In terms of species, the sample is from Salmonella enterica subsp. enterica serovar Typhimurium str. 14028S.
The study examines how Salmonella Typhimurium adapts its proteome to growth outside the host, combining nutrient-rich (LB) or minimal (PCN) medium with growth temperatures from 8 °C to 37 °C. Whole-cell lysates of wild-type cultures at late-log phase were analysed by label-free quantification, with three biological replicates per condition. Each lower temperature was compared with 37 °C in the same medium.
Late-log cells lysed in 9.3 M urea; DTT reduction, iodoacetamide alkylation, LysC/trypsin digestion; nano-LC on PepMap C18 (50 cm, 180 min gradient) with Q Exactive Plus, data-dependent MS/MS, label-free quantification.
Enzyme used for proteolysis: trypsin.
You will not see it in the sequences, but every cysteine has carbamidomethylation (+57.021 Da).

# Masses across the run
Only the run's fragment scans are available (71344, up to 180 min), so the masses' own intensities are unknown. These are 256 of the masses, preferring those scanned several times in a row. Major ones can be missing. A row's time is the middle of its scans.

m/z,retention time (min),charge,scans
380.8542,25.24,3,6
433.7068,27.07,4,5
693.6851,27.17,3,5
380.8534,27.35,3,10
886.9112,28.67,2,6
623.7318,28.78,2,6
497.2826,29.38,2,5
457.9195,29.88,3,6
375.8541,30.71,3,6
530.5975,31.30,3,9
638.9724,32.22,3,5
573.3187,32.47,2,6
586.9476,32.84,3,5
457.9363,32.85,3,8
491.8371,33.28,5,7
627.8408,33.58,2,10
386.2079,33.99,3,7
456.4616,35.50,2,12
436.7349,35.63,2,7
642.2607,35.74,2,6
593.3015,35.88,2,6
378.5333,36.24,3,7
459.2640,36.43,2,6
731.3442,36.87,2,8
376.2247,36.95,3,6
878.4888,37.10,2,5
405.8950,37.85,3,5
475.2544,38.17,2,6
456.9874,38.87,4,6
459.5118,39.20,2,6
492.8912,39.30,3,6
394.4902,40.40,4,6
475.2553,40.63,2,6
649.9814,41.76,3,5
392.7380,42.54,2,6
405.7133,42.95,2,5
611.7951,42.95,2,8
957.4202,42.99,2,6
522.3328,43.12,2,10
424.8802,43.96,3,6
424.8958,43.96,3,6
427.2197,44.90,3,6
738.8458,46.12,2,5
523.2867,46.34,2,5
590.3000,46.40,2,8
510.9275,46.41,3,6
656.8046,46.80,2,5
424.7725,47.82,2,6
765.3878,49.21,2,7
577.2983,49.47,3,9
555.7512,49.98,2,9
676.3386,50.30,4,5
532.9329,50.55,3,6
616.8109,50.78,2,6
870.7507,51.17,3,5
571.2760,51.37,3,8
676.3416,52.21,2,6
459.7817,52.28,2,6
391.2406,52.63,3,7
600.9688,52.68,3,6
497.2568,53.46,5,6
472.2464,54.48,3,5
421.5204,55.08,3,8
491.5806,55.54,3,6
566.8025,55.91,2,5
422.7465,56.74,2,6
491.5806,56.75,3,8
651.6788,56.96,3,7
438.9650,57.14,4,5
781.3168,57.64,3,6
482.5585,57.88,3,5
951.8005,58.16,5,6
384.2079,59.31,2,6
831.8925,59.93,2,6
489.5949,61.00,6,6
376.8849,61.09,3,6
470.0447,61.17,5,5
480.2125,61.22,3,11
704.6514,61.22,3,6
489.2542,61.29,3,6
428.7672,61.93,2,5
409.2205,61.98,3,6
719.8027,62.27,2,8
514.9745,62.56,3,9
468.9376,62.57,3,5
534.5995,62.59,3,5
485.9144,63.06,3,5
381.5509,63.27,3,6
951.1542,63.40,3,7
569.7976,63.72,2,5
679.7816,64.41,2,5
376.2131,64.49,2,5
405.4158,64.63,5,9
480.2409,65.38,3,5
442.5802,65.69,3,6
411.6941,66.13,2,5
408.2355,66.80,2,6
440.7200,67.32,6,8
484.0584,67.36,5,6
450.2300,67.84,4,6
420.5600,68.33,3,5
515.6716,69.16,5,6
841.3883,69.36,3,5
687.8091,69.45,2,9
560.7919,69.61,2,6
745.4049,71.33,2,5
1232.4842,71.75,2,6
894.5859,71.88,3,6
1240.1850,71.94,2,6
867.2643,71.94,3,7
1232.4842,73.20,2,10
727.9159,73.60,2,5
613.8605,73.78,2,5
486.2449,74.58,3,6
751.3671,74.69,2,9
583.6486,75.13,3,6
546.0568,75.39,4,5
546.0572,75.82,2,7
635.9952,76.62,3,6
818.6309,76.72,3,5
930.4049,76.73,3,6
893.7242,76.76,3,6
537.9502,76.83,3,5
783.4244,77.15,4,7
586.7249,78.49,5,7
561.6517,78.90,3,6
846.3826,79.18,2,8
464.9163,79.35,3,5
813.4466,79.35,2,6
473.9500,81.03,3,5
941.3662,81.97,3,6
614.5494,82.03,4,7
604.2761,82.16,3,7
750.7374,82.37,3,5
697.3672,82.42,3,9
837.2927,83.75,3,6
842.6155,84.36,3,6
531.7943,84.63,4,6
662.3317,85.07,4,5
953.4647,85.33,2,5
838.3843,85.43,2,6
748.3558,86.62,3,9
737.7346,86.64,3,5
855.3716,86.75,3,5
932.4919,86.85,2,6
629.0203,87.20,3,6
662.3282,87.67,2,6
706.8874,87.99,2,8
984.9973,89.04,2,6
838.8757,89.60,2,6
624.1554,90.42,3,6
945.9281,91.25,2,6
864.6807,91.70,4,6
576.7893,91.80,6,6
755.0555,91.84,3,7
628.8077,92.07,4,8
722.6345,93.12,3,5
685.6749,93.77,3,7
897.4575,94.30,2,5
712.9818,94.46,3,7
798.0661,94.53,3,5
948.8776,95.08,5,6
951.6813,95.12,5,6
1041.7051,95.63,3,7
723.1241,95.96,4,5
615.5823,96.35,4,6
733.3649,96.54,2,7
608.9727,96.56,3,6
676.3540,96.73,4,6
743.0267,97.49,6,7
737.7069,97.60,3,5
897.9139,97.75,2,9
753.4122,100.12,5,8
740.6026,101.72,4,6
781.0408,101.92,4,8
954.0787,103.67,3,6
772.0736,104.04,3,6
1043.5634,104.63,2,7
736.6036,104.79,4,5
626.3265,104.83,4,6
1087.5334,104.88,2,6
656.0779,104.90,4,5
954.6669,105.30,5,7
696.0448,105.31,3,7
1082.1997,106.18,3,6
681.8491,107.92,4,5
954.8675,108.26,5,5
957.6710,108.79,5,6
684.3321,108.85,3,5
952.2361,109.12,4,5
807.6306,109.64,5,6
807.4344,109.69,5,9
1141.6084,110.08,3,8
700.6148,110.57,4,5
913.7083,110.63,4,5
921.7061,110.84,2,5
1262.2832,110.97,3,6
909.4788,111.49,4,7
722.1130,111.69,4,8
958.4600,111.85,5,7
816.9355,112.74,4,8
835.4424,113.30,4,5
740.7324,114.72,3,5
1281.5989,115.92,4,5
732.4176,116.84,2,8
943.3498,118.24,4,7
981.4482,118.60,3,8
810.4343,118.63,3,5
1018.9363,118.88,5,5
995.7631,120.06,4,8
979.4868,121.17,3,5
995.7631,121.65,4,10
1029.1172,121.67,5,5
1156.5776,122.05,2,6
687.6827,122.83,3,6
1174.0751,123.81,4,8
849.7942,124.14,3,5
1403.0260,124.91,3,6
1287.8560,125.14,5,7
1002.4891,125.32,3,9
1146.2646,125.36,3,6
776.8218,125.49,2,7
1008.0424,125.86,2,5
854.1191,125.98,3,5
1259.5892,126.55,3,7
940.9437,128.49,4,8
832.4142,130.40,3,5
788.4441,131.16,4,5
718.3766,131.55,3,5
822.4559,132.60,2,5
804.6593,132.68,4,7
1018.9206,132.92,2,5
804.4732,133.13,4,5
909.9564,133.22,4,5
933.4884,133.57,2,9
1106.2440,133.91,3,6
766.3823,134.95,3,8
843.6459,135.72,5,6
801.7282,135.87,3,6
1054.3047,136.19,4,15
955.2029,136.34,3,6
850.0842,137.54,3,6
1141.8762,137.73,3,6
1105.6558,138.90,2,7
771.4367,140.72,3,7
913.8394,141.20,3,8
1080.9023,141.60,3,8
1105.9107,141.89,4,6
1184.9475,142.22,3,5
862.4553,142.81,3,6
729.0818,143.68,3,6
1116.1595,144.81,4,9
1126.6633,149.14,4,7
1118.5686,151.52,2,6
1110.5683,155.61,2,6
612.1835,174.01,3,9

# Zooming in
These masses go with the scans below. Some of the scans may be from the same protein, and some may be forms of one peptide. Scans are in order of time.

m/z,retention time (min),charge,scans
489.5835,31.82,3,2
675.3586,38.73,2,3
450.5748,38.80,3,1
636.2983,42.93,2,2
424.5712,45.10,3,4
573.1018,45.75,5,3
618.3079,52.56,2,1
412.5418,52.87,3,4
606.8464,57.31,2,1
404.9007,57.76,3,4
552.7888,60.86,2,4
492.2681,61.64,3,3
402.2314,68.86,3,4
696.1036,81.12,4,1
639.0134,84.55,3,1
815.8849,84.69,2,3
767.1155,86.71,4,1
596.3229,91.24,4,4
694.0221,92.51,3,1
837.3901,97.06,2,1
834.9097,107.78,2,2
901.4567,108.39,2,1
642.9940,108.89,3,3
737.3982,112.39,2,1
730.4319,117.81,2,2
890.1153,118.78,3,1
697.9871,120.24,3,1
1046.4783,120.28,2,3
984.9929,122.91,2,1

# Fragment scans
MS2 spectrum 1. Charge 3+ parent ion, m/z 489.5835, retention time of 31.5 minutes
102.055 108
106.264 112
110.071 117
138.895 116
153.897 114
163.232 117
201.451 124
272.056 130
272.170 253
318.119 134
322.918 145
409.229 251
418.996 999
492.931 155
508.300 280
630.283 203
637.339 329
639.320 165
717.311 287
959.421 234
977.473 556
Proposed peptides:
* REESQSIEVHPR (99%)
Marked peaks:
637.34 → y5
717.31 → b6
508.30 → y4
272.17 → y2
409.23 → y3
630.28 → b5
110.07 → immonium H
102.06 → immonium E

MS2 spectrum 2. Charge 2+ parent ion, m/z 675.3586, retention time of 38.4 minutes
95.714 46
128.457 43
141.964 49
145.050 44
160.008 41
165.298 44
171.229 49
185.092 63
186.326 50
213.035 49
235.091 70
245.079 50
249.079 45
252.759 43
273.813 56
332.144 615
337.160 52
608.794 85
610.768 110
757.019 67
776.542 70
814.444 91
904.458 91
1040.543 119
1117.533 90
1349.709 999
Proposed peptides:
* LLRTSENPEYK (60%)
Marked peaks:
1349.71 → precursor
1040.54 → b9
814.44 → b7

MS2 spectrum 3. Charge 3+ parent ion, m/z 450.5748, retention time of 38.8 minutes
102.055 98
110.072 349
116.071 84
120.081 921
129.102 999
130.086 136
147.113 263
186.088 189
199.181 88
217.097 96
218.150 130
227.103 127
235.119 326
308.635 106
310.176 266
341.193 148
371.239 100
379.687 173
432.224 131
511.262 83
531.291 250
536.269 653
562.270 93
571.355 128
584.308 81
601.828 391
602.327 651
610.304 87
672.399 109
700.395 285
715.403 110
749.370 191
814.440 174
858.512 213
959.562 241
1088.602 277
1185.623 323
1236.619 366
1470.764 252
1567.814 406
Proposed peptides:
* LLRTSENPEYK (99%)
Marked peaks:
129.10 → y1-H2O
536.27 → y4
1236.62 → y10
700.40 → b6
310.18 → y2
147.11 → y1
814.44 → b7
130.09 → y1-NH3
571.36 → b5
672.40 → a6
371.24 → int. LRT
102.06 → immonium E
562.27 → y9 2+
199.18 → a2
610.30 → y10-NH3 2+

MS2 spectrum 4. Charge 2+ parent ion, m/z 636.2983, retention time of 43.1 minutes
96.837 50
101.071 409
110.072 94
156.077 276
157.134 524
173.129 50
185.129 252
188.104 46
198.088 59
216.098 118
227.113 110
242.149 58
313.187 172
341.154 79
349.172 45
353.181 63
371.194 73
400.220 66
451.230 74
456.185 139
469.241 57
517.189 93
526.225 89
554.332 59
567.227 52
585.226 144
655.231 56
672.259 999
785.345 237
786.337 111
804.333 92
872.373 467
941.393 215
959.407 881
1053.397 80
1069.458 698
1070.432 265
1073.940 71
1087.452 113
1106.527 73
Proposed peptides:
* ALQSSISEDNAH (99%)
Marked peaks:
672.26 → y6
959.41 → y9
1069.46 → y10-H2O
157.13 → a2
872.37 → y8
101.07 → immonium Q
156.08 → y1
1070.43 → y10-NH3
185.13 → b2
785.35 → y7
941.39 → y9-H2O
313.19 → b3
585.23 → y5
456.19 → y4
216.10 → int. QS
227.11 → y2
110.07 → immonium H
341.15 → y3
400.22 → b4
198.09 → int. QS-H2O
242.15 → int. LQ
469.24 → b5-H2O
655.23 → y6-NH3
188.10 → int. QS-CO

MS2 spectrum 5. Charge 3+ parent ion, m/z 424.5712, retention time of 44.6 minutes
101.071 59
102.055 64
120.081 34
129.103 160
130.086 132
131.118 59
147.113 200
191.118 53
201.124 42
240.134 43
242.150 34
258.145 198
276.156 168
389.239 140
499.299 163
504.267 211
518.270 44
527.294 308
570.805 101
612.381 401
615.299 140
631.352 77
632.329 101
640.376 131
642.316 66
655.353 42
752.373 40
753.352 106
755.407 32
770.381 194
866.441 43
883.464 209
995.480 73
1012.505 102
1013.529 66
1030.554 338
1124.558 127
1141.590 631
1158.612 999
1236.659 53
Proposed peptides:
* LQREIQDIEK (99%)
Marked peaks:
1158.61 → y9
1141.59 → y9-NH3
612.38 → a5
1030.55 → y8
527.29 → b4
504.27 → y4
883.46 → b7
147.11 → y1
258.15 → y2-H2O
276.16 → y2
499.30 → a4
129.10 → y1-H2O
615.30 → y5-NH3
389.24 → y3
130.09 → y1-NH3
640.38 → b5
570.81 → y9-H2O 2+
632.33 → y5
1013.53 → y8-NH3
102.06 → immonium E
101.07 → immonium Q
191.12 → b3-NH3 2+
866.44 → b7-NH3
242.15 → b2

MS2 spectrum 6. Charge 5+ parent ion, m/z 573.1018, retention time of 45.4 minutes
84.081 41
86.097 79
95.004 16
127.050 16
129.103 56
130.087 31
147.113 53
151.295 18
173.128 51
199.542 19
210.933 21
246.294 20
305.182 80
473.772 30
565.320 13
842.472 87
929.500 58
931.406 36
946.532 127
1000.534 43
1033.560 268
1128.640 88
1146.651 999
Proposed peptides: unassigned

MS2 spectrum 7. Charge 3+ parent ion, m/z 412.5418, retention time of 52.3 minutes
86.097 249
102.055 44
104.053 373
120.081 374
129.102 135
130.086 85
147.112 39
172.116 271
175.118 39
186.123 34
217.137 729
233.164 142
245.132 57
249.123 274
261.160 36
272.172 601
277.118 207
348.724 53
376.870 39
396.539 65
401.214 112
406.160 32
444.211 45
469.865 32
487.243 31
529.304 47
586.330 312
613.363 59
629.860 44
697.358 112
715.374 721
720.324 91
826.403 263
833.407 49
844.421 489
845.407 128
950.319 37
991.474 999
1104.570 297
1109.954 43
Proposed peptides:
* MIFEEGKEPR (99%)
Marked peaks:
217.14 → a2
715.37 → y6
272.17 → y2
844.42 → y7
120.08 → immonium F
104.05 → immonium M
586.33 → y5
1104.57 → y9
249.12 → int. FE-CO
826.40 → y7-H2O
86.10 → immonium L/I
277.12 → int. FE
233.16 → int. IF-CO
401.21 → y3
697.36 → y6-H2O
245.13 → b2
529.30 → y4
444.21 → int. EEGK
102.06 → immonium E
175.12 → y1
261.16 → int. IF
186.12 → int. GK
406.16 → int. FEE
487.24 → y8-H2O 2+

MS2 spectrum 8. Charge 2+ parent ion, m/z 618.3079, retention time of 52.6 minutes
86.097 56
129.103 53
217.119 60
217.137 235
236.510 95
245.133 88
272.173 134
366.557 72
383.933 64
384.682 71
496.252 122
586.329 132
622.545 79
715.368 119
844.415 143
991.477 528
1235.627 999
Same neutral mass as scan 7, at another charge and at about the same time. The peaks in common include scan 7's b2, y2, y5, y6 and y7.
Proposed peptides:
* MIFEEGKEPR (99%)
Marked peaks:
991.48 → y8
217.14 → a2
844.42 → y7
272.17 → y2
586.33 → y5
496.25 → y8 2+
715.37 → y6
245.13 → b2
86.10 → immonium L/I

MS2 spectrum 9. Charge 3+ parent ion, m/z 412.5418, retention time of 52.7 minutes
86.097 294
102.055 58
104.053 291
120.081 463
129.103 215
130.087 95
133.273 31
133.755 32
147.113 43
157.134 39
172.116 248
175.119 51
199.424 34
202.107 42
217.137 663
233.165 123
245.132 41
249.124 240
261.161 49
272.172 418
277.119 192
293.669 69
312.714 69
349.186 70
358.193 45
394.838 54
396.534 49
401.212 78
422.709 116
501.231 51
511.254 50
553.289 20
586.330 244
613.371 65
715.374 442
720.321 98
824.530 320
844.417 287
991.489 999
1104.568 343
The same precursor as scan 7 and at about the same time. The peaks in common include scan 7's b2, y1, y2, y3, y5, y6, y7 and y9.
Proposed peptides:
* MIFEEGKEPR (99%)
Marked peaks:
991.49 → y8
217.14 → a2
120.08 → immonium F
715.37 → y6
272.17 → y2
1104.57 → y9
86.10 → immonium L/I
104.05 → immonium M
844.42 → y7
586.33 → y5
249.12 → int. FE-CO
277.12 → int. FE
233.17 → int. IF-CO
422.71 → y7 2+
401.21 → y3
349.19 → y6-H2O 2+
293.67 → y5 2+
102.06 → immonium E
175.12 → y1
261.16 → int. IF
358.19 → y6 2+
245.13 → b2

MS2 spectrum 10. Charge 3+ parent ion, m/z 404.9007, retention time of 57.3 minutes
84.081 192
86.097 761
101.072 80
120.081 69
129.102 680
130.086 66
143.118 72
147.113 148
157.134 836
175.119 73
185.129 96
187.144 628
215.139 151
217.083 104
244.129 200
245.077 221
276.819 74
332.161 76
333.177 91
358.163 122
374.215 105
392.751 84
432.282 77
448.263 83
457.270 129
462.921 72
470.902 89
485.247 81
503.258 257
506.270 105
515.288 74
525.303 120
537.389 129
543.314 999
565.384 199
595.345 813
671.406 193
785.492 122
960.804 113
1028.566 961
Proposed peptides:
* AIDELKPIGEK (99%)
Marked peaks:
543.31 → y5
1028.57 → y9
157.13 → a2
86.10 → immonium L/I
129.10 → y1-H2O
245.08 → int. DE
671.41 → y6
84.08 → immonium K-NH3
147.11 → y1
457.27 → y8 2+
358.16 → int. IDE
525.30 → y5-H2O
506.27 → y9-NH3 2+
217.08 → int. DE-CO
185.13 → b2
333.18 → y3
392.75 → y7 2+
448.26 → y8-H2O 2+
130.09 → y1-NH3

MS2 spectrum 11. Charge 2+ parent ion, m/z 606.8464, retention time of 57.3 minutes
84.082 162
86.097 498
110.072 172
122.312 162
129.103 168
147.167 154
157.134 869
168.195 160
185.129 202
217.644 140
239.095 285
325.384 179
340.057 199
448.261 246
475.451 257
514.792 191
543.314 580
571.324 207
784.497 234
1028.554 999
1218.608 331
Same neutral mass as scan 10, at another charge and at about the same time. The peaks in common include scan 10's b2, y5 and y9.
Proposed peptides:
* AIDELKPIGEK (90%)
Marked peaks:
1028.55 → y9
157.13 → a2
543.31 → y5
86.10 → immonium L/I
448.26 → y8-H2O 2+
784.50 → y7
571.32 → y10 2+
185.13 → b2
514.79 → y9 2+
129.10 → y1-H2O
84.08 → immonium K-NH3

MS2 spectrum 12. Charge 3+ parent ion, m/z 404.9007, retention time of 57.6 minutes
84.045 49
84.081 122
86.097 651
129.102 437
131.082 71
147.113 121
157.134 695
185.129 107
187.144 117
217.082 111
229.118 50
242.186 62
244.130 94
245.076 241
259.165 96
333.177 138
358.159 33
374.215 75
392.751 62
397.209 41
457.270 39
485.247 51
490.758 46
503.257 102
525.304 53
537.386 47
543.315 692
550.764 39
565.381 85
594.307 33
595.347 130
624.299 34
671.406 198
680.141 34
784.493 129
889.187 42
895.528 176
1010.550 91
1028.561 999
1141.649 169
The same precursor as scan 10 and at about the same time. Recurring here: that scan's b2, y1, y3, y5, y6, y7 2+, y8 2+ and y9.
Proposed peptides:
* AIDELKPIGEK (99%)
Marked peaks:
1028.56 → y9
157.13 → a2
543.32 → y5
86.10 → immonium L/I
129.10 → y1-H2O
245.08 → int. DE
671.41 → y6
895.53 → y8-H2O
1141.65 → y10
333.18 → y3
784.49 → y7
84.08 → immonium K-NH3
147.11 → y1
217.08 → int. DE-CO
185.13 → b2
1010.55 → y9-H2O
392.75 → y7 2+
242.19 → int. LK
525.30 → y5-H2O
229.12 → int. ID
84.05 → immonium E-H2O
397.21 → int. PIGE
457.27 → y8 2+
358.16 → int. IDE

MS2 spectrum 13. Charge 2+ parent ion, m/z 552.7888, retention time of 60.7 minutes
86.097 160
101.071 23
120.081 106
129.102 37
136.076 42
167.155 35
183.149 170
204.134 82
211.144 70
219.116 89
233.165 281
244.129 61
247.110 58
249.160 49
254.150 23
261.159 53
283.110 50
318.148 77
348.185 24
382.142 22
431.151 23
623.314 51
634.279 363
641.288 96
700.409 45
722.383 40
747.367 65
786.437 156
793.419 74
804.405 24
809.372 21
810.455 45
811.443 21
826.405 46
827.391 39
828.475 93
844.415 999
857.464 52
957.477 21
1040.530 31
Proposed peptides:
* FIPISNNN[+0.9840]GK (60%)
* FIPISNN[+0.9840]NGK (10%)
* FIPISN[+0.9840]NNGK (10%)
Marked peaks for the leading candidate:
844.42 → y8
634.28 → y6
233.17 → a2
183.15 → int. IP-CO
86.10 → immonium L/I
120.08 → immonium F
641.29 → int. PISNNN[+0.9840]
204.13 → y2
211.14 → int. IP
747.37 → y7
261.16 → b2
826.41 → y8-H2O
827.39 → y8-NH3
129.10 → y1-H2O
431.15 → int. SNNN[+0.9840]

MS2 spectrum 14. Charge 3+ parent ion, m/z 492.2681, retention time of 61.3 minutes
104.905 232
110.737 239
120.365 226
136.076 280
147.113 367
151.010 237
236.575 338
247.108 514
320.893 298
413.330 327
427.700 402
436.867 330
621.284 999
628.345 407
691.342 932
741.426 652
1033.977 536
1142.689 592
Proposed peptides:
* RGETIALIGESGSGK (90%)
Marked peaks:
621.28 → y7
741.43 → b7
628.35 → b6
147.11 → y1

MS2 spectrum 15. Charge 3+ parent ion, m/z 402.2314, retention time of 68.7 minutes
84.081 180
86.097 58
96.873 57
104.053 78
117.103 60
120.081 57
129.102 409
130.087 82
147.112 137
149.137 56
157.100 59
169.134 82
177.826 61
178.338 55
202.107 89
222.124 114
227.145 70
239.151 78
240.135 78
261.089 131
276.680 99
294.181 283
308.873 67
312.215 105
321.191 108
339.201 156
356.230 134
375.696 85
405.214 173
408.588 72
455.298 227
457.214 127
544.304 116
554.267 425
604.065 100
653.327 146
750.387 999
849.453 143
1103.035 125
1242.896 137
Proposed peptides:
* VQKVPVMEFK (99%)
Marked peaks:
750.39 → y6
554.27 → y4
129.10 → y1-H2O
294.18 → y2
455.30 → b4
84.08 → immonium K-NH3
405.21 → y3-H2O
339.20 → b3-NH3
653.33 → y5
849.45 → y7
147.11 → y1
356.23 → b3
261.09 → int. ME
457.21 → int. PVME
544.30 → y9-H2O 2+
276.68 → b5 2+
375.70 → y6 2+
130.09 → y1-NH3
104.05 → immonium M
120.08 → immonium F

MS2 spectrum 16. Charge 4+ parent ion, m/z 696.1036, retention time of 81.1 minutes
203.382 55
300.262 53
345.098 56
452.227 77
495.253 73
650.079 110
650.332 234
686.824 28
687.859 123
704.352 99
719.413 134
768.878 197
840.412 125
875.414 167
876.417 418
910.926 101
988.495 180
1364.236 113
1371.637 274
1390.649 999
Proposed peptides: no confident match

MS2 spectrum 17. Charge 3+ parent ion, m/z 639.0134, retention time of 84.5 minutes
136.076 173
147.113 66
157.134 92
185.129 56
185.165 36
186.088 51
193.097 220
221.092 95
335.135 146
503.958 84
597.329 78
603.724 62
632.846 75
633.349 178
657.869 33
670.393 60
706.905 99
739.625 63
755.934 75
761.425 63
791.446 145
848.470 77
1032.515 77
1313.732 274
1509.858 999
Proposed peptides:
* GYNAPVCLLTRPAANAVK (90%)
Marked peaks:
1509.86 → y14
1313.73 → y12
193.10 → a2
136.08 → immonium Y
335.14 → b3
706.91 → y13 2+
221.09 → b2
147.11 → y1
670.39 → y7
186.09 → int. NA

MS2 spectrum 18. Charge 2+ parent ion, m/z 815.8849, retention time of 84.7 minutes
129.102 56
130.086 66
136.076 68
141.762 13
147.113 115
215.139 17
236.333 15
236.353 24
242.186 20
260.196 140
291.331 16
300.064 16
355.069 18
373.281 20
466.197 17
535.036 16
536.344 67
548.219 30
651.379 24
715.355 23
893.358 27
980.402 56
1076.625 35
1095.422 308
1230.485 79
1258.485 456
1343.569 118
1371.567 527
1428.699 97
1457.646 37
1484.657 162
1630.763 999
Proposed peptides:
* SDYEDRVDDYIIK (99%)
Marked peaks:
1630.76 → precursor
1371.57 → b11
1258.49 → b10
1095.42 → b9
1484.66 → b12
260.20 → y2
1343.57 → a11
147.11 → y1
1428.70 → y11
1230.49 → a10
136.08 → immonium Y
536.34 → y4
130.09 → y1-NH3
980.40 → b8
129.10 → y1-H2O
548.22 → b9 2+
651.38 → y5
373.28 → y3
242.19 → y2-H2O

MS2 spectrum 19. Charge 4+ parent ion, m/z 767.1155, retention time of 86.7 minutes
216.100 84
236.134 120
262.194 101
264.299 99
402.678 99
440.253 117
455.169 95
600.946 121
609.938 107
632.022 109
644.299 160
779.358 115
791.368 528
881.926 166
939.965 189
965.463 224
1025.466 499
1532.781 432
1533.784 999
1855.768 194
Proposed peptides:
* DTRGDVFYAYNYAYSGKKPSNDEIYK as its M+1 isotope (60%)
Marked peaks:
791.37 → b7
1025.47 → b9
965.46 → y8
881.93 → y15 2+
644.30 → b6

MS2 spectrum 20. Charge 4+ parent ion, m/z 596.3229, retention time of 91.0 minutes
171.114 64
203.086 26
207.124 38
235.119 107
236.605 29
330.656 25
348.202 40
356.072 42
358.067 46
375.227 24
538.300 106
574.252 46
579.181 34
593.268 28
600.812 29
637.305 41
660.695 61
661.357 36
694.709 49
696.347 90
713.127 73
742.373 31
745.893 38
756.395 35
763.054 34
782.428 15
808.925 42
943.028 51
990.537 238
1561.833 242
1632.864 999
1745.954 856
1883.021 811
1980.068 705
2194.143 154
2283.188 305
Proposed peptides:
* VAMTPHIAAVTRPAEAIDYISR (90%)
Marked peaks:
1632.86 → y15
1745.95 → y16
1883.02 → y17
1980.07 → y18
2283.19 → y21
1561.83 → y14
990.54 → y18 2+
2194.14 → y20-H2O
235.12 → int. PH
538.30 → y4
171.11 → b2
660.70 → y18 3+
808.93 → b16 2+
637.31 → b6
348.20 → int. PHI
745.89 → y13 2+
207.12 → int. PH-CO
203.09 → int. AM

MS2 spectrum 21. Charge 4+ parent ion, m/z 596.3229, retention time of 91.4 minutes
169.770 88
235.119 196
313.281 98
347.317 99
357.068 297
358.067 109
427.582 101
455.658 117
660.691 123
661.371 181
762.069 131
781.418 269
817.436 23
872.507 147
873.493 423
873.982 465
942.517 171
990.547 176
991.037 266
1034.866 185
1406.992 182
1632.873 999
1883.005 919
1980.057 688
The same precursor as scan 20 and at about the same time. Shared peaks include scan 20's y15, y17, y18 and y18 3+.
Proposed peptides:
* VAMTPHIAAVTRPAEAIDYISR (60%)
Marked peaks:
1632.87 → y15
1883.01 → y17
1980.06 → y18
781.42 → y14 2+
235.12 → int. PH
660.69 → y18 3+

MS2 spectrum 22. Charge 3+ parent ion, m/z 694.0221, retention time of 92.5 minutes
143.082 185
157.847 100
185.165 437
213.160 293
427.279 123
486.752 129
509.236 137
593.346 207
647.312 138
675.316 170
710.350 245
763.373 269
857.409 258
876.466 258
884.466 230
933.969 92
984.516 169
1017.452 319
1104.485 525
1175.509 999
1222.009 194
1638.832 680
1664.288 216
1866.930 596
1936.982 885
Proposed peptides:
* AAADLISRDAPDYQYLAAR (90%)
Marked peaks:
1638.83 → y14
1866.93 → y16
763.37 → y13 2+
876.47 → y15 2+
884.47 → y7
593.35 → y5
143.08 → b2
984.52 → b10
933.97 → y16 2+

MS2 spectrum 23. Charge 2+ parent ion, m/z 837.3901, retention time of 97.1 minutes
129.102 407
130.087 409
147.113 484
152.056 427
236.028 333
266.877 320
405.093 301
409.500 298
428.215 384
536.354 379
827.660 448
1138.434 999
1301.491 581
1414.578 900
Proposed peptides:
* [+43.0058]-SDYEDRVDDYIIK (30%)
Marked peaks:
1138.43 → b9
1414.58 → b11
1301.49 → b10
147.11 → y1
130.09 → y1-NH3
129.10 → y1-H2O

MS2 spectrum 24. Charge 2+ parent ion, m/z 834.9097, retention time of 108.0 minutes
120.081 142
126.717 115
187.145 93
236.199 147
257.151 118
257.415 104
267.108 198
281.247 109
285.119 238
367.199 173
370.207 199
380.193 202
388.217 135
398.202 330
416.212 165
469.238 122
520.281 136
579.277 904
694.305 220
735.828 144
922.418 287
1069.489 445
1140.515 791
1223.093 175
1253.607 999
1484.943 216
Proposed peptides:
* GGSTIIAFVEDPDGYK (90%)
Marked peaks:
1253.61 → y11
579.28 → y5
1140.52 → y10
1069.49 → y9
398.20 → b5-H2O
922.42 → y8
285.12 → b4-H2O
694.31 → y6
367.20 → y3
416.21 → b5
120.08 → immonium F
388.22 → a5

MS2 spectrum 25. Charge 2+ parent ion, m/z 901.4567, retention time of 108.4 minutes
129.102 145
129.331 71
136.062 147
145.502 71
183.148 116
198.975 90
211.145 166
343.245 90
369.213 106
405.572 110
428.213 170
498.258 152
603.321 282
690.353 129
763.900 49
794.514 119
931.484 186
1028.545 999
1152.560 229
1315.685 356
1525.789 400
Proposed peptides:
* FEPLSAEPGALSPLMDK (90%)
Marked peaks:
1028.55 → y10
1525.79 → y15
603.32 → y5
931.48 → y9
211.15 → int. PL
498.26 → int. PLSAE
129.10 → y1-H2O
690.35 → y6
183.15 → int. PL-CO
369.21 → int. PLSA

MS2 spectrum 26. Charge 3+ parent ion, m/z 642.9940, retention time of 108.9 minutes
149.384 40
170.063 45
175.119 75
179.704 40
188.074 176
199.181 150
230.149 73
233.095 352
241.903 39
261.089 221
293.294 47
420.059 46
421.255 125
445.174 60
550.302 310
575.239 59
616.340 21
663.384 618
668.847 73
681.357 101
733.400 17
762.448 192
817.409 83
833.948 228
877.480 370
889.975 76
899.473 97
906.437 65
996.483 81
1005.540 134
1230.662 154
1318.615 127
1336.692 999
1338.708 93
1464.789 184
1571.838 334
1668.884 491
Proposed peptides:
* METTKPSFQDVLEFVR (99%)
Marked peaks:
1336.69 → y11
663.38 → y5
877.48 → y7
233.10 → a2
550.30 → y4
833.95 → y14 2+
261.09 → b2
762.45 → y6
1464.79 → y12
1005.54 → y8
421.26 → y3
175.12 → y1
230.15 → int. TK
668.85 → y11 2+
445.17 → b4-H2O

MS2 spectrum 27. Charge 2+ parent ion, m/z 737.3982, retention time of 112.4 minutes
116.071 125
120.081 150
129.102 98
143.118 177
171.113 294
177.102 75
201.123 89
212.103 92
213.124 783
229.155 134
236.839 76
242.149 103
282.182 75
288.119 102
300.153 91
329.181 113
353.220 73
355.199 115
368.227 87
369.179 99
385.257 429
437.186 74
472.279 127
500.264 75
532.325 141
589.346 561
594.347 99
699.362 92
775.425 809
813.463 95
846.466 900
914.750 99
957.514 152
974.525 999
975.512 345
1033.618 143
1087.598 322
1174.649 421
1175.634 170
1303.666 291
Proposed peptides:
* VAESLQAWGFPLR (99%)
Marked peaks:
974.53 → y8
846.47 → y7
775.43 → y6
589.35 → y5
385.26 → y3
1174.65 → y10
1087.60 → y9
171.11 → b2
1303.67 → y11
143.12 → a2
120.08 → immonium F
532.33 → y4
472.28 → a5
329.18 → int. SLQ
242.15 → int. LQ
288.12 → int. AES
369.18 → b4-H2O
699.36 → b7
300.15 → b3
201.12 → int. SL
368.23 → y3-NH3
500.26 → b5

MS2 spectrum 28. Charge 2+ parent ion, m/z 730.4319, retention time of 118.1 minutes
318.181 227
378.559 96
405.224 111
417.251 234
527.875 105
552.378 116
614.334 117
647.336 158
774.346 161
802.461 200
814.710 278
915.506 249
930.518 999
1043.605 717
Proposed peptides:
* AVFVLGAGVDAILSK (90%)
Marked peaks:
930.52 → y10
1043.61 → y11
417.25 → b4
318.18 → b3
802.46 → y8

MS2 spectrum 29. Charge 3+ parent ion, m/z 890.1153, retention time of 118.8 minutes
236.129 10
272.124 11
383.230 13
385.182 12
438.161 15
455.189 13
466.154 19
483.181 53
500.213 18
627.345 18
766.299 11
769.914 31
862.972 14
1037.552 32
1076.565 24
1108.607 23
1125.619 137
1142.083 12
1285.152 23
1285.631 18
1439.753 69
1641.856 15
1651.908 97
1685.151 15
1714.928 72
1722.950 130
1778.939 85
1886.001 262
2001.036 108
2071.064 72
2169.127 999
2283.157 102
Proposed peptides:
* VGDNNPADYALVWQPPVEMLAGRR (99%)
Marked peaks:
2169.13 → y19
1886.00 → y16
1125.62 → y10
1722.95 → y15
2001.04 → y17
2283.16 → y20
1651.91 → y14
1439.75 → y12
483.18 → b5-NH3
769.91 → y13 2+
1076.57 → y19-NH3 2+
1285.15 → y23 2+
1108.61 → y10-NH3
627.35 → y11 2+
500.21 → b5
1142.08 → y20 2+
766.30 → b8-NH3
272.12 → b3

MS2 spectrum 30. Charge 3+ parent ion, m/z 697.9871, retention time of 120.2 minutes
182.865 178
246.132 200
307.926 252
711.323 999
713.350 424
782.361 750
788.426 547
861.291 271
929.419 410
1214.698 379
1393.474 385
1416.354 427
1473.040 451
Proposed peptides:
* ADFTDTVIDNAFAGGYMAGR (60%)
Marked peaks:
711.32 → y7
782.36 → y8
929.42 → y9

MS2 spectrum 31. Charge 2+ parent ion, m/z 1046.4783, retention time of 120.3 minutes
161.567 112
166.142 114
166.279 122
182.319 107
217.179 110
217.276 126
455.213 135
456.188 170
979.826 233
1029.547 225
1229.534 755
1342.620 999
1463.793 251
Proposed peptides:
* ADFTDTVIDNAFAGGYMAGR (60%)
Marked peaks:
1342.62 → y13
1229.53 → y12

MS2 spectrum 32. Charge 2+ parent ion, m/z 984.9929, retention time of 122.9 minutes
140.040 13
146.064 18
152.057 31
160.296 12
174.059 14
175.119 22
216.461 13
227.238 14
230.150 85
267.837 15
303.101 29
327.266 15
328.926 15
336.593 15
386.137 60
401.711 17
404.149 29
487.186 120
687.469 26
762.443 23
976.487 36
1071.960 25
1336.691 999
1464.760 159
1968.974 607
Against scan 26, the neutral mass is about 42.01 Da heavier. The peaks in common include that scan's y1, y6 and y11. Shifted by that mass: scan 26's b2 to 303.10.
Proposed peptides:
* [+42.0106]-METTKPSFQDVLEFVR (90%)
Marked peaks:
1336.69 → y11
1968.97 → precursor
487.19 → b4-H2O
230.15 → int. TK
386.14 → b3-H2O
976.49 → precursor-NH3 2+
404.15 → b3
303.10 → b2
762.44 → y6
175.12 → y1
146.06 → a1
174.06 → b1

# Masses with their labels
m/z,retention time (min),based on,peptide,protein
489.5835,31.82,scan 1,REESQSIEVHPR,purR
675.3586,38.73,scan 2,LLRTSENPEYK (uncertain),"gloA, if the peptide is right"
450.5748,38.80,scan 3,LLRTSENPEYK,gloA
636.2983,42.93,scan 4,ALQSSISEDNAH,yejL
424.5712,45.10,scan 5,LQREIQDIEK,tmaR
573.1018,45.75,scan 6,not assigned,-
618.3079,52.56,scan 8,MIFEEGKEPR,Prophage protein (A0A0F6AZH5)
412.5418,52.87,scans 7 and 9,MIFEEGKEPR,Prophage protein (A0A0F6AZH5)
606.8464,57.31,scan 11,AIDELKPIGEK,Prophage protein (A0A0F6AZH5)
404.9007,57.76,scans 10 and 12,AIDELKPIGEK,Prophage protein (A0A0F6AZH5)
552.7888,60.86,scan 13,FIPISNNN[+0.9840]GK (uncertain),"Prophage protein (A0A0F6AZH5), if the peptide is right"
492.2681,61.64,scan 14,RGETIALIGESGSGK,ybbA
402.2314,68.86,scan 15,VQKVPVMEFK,Prophage protein (A0A0F6AZH5)
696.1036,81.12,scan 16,not assigned,-
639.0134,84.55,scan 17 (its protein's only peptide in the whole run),GYNAPVCLLTRPAANAVK,pdgL (rests on one peptide)
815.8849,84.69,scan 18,SDYEDRVDDYIIK,tmaR
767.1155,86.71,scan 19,DTRGDVFYAYNYAYSGKKPSNDEIYK as its M+1 isotope (uncertain),"Prophage protein (A0A0F6AZH5), if the peptide is right"
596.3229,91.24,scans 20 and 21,VAMTPHIAAVTRPAEAIDYISR,ghrA
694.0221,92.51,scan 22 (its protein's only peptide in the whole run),AAADLISRDAPDYQYLAAR,nrdA (rests on one peptide)
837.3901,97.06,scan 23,[+43.0058]-SDYEDRVDDYIIK (only a guess),"tmaR, if the peptide is right"
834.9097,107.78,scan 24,GGSTIIAFVEDPDGYK,gloA
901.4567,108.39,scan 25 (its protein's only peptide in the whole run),FEPLSAEPGALSPLMDK,nfi (rests on one peptide)
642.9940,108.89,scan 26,METTKPSFQDVLEFVR,tmaR
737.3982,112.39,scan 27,VAESLQAWGFPLR,ghrA
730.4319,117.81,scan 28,AVFVLGAGVDAILSK,ghrA
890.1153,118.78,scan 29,VGDNNPADYALVWQPPVEMLAGRR,ghrA
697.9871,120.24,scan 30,ADFTDTVIDNAFAGGYMAGR (uncertain),"purR, if the peptide is right"
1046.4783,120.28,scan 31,ADFTDTVIDNAFAGGYMAGR (uncertain),"purR, if the peptide is right"
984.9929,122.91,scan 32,[+42.0106]-METTKPSFQDVLEFVR,tmaR

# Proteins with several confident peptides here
- Scans 3 and 24: 2 peptides of Lactoylglutathione lyase (gloA, P0A1Q2). These scans cover residues 28-38 and 105-120 of its 135 residues. Scan 2 may belong here too.
- Scans 5, 18, 26 and 32: 3 peptides of Pole-localizer protein TmaR (tmaR, P67605). These scans cover residues 1-16, 24-33 and 70-82 of its 111 residues. Scan 23 may belong here too.
- Scans 7, 8, 9, 10, 11, 12 and 15: 3 peptides of Prophage protein (STM14_1155, A0A0F6AZH5). These scans cover residues 12-21, 41-50 and 77-87 of its 96 residues. Scans 13 and 19 may belong here too.
- Scans 20, 27, 28 and 29: 4 peptides of Glyoxylate/hydroxypyruvate reductase A (ghrA, Q8ZQ30). These scans cover residues 33-56, 59-73, 151-163 and 270-291 of its 312 residues. Scan 21 may belong here too.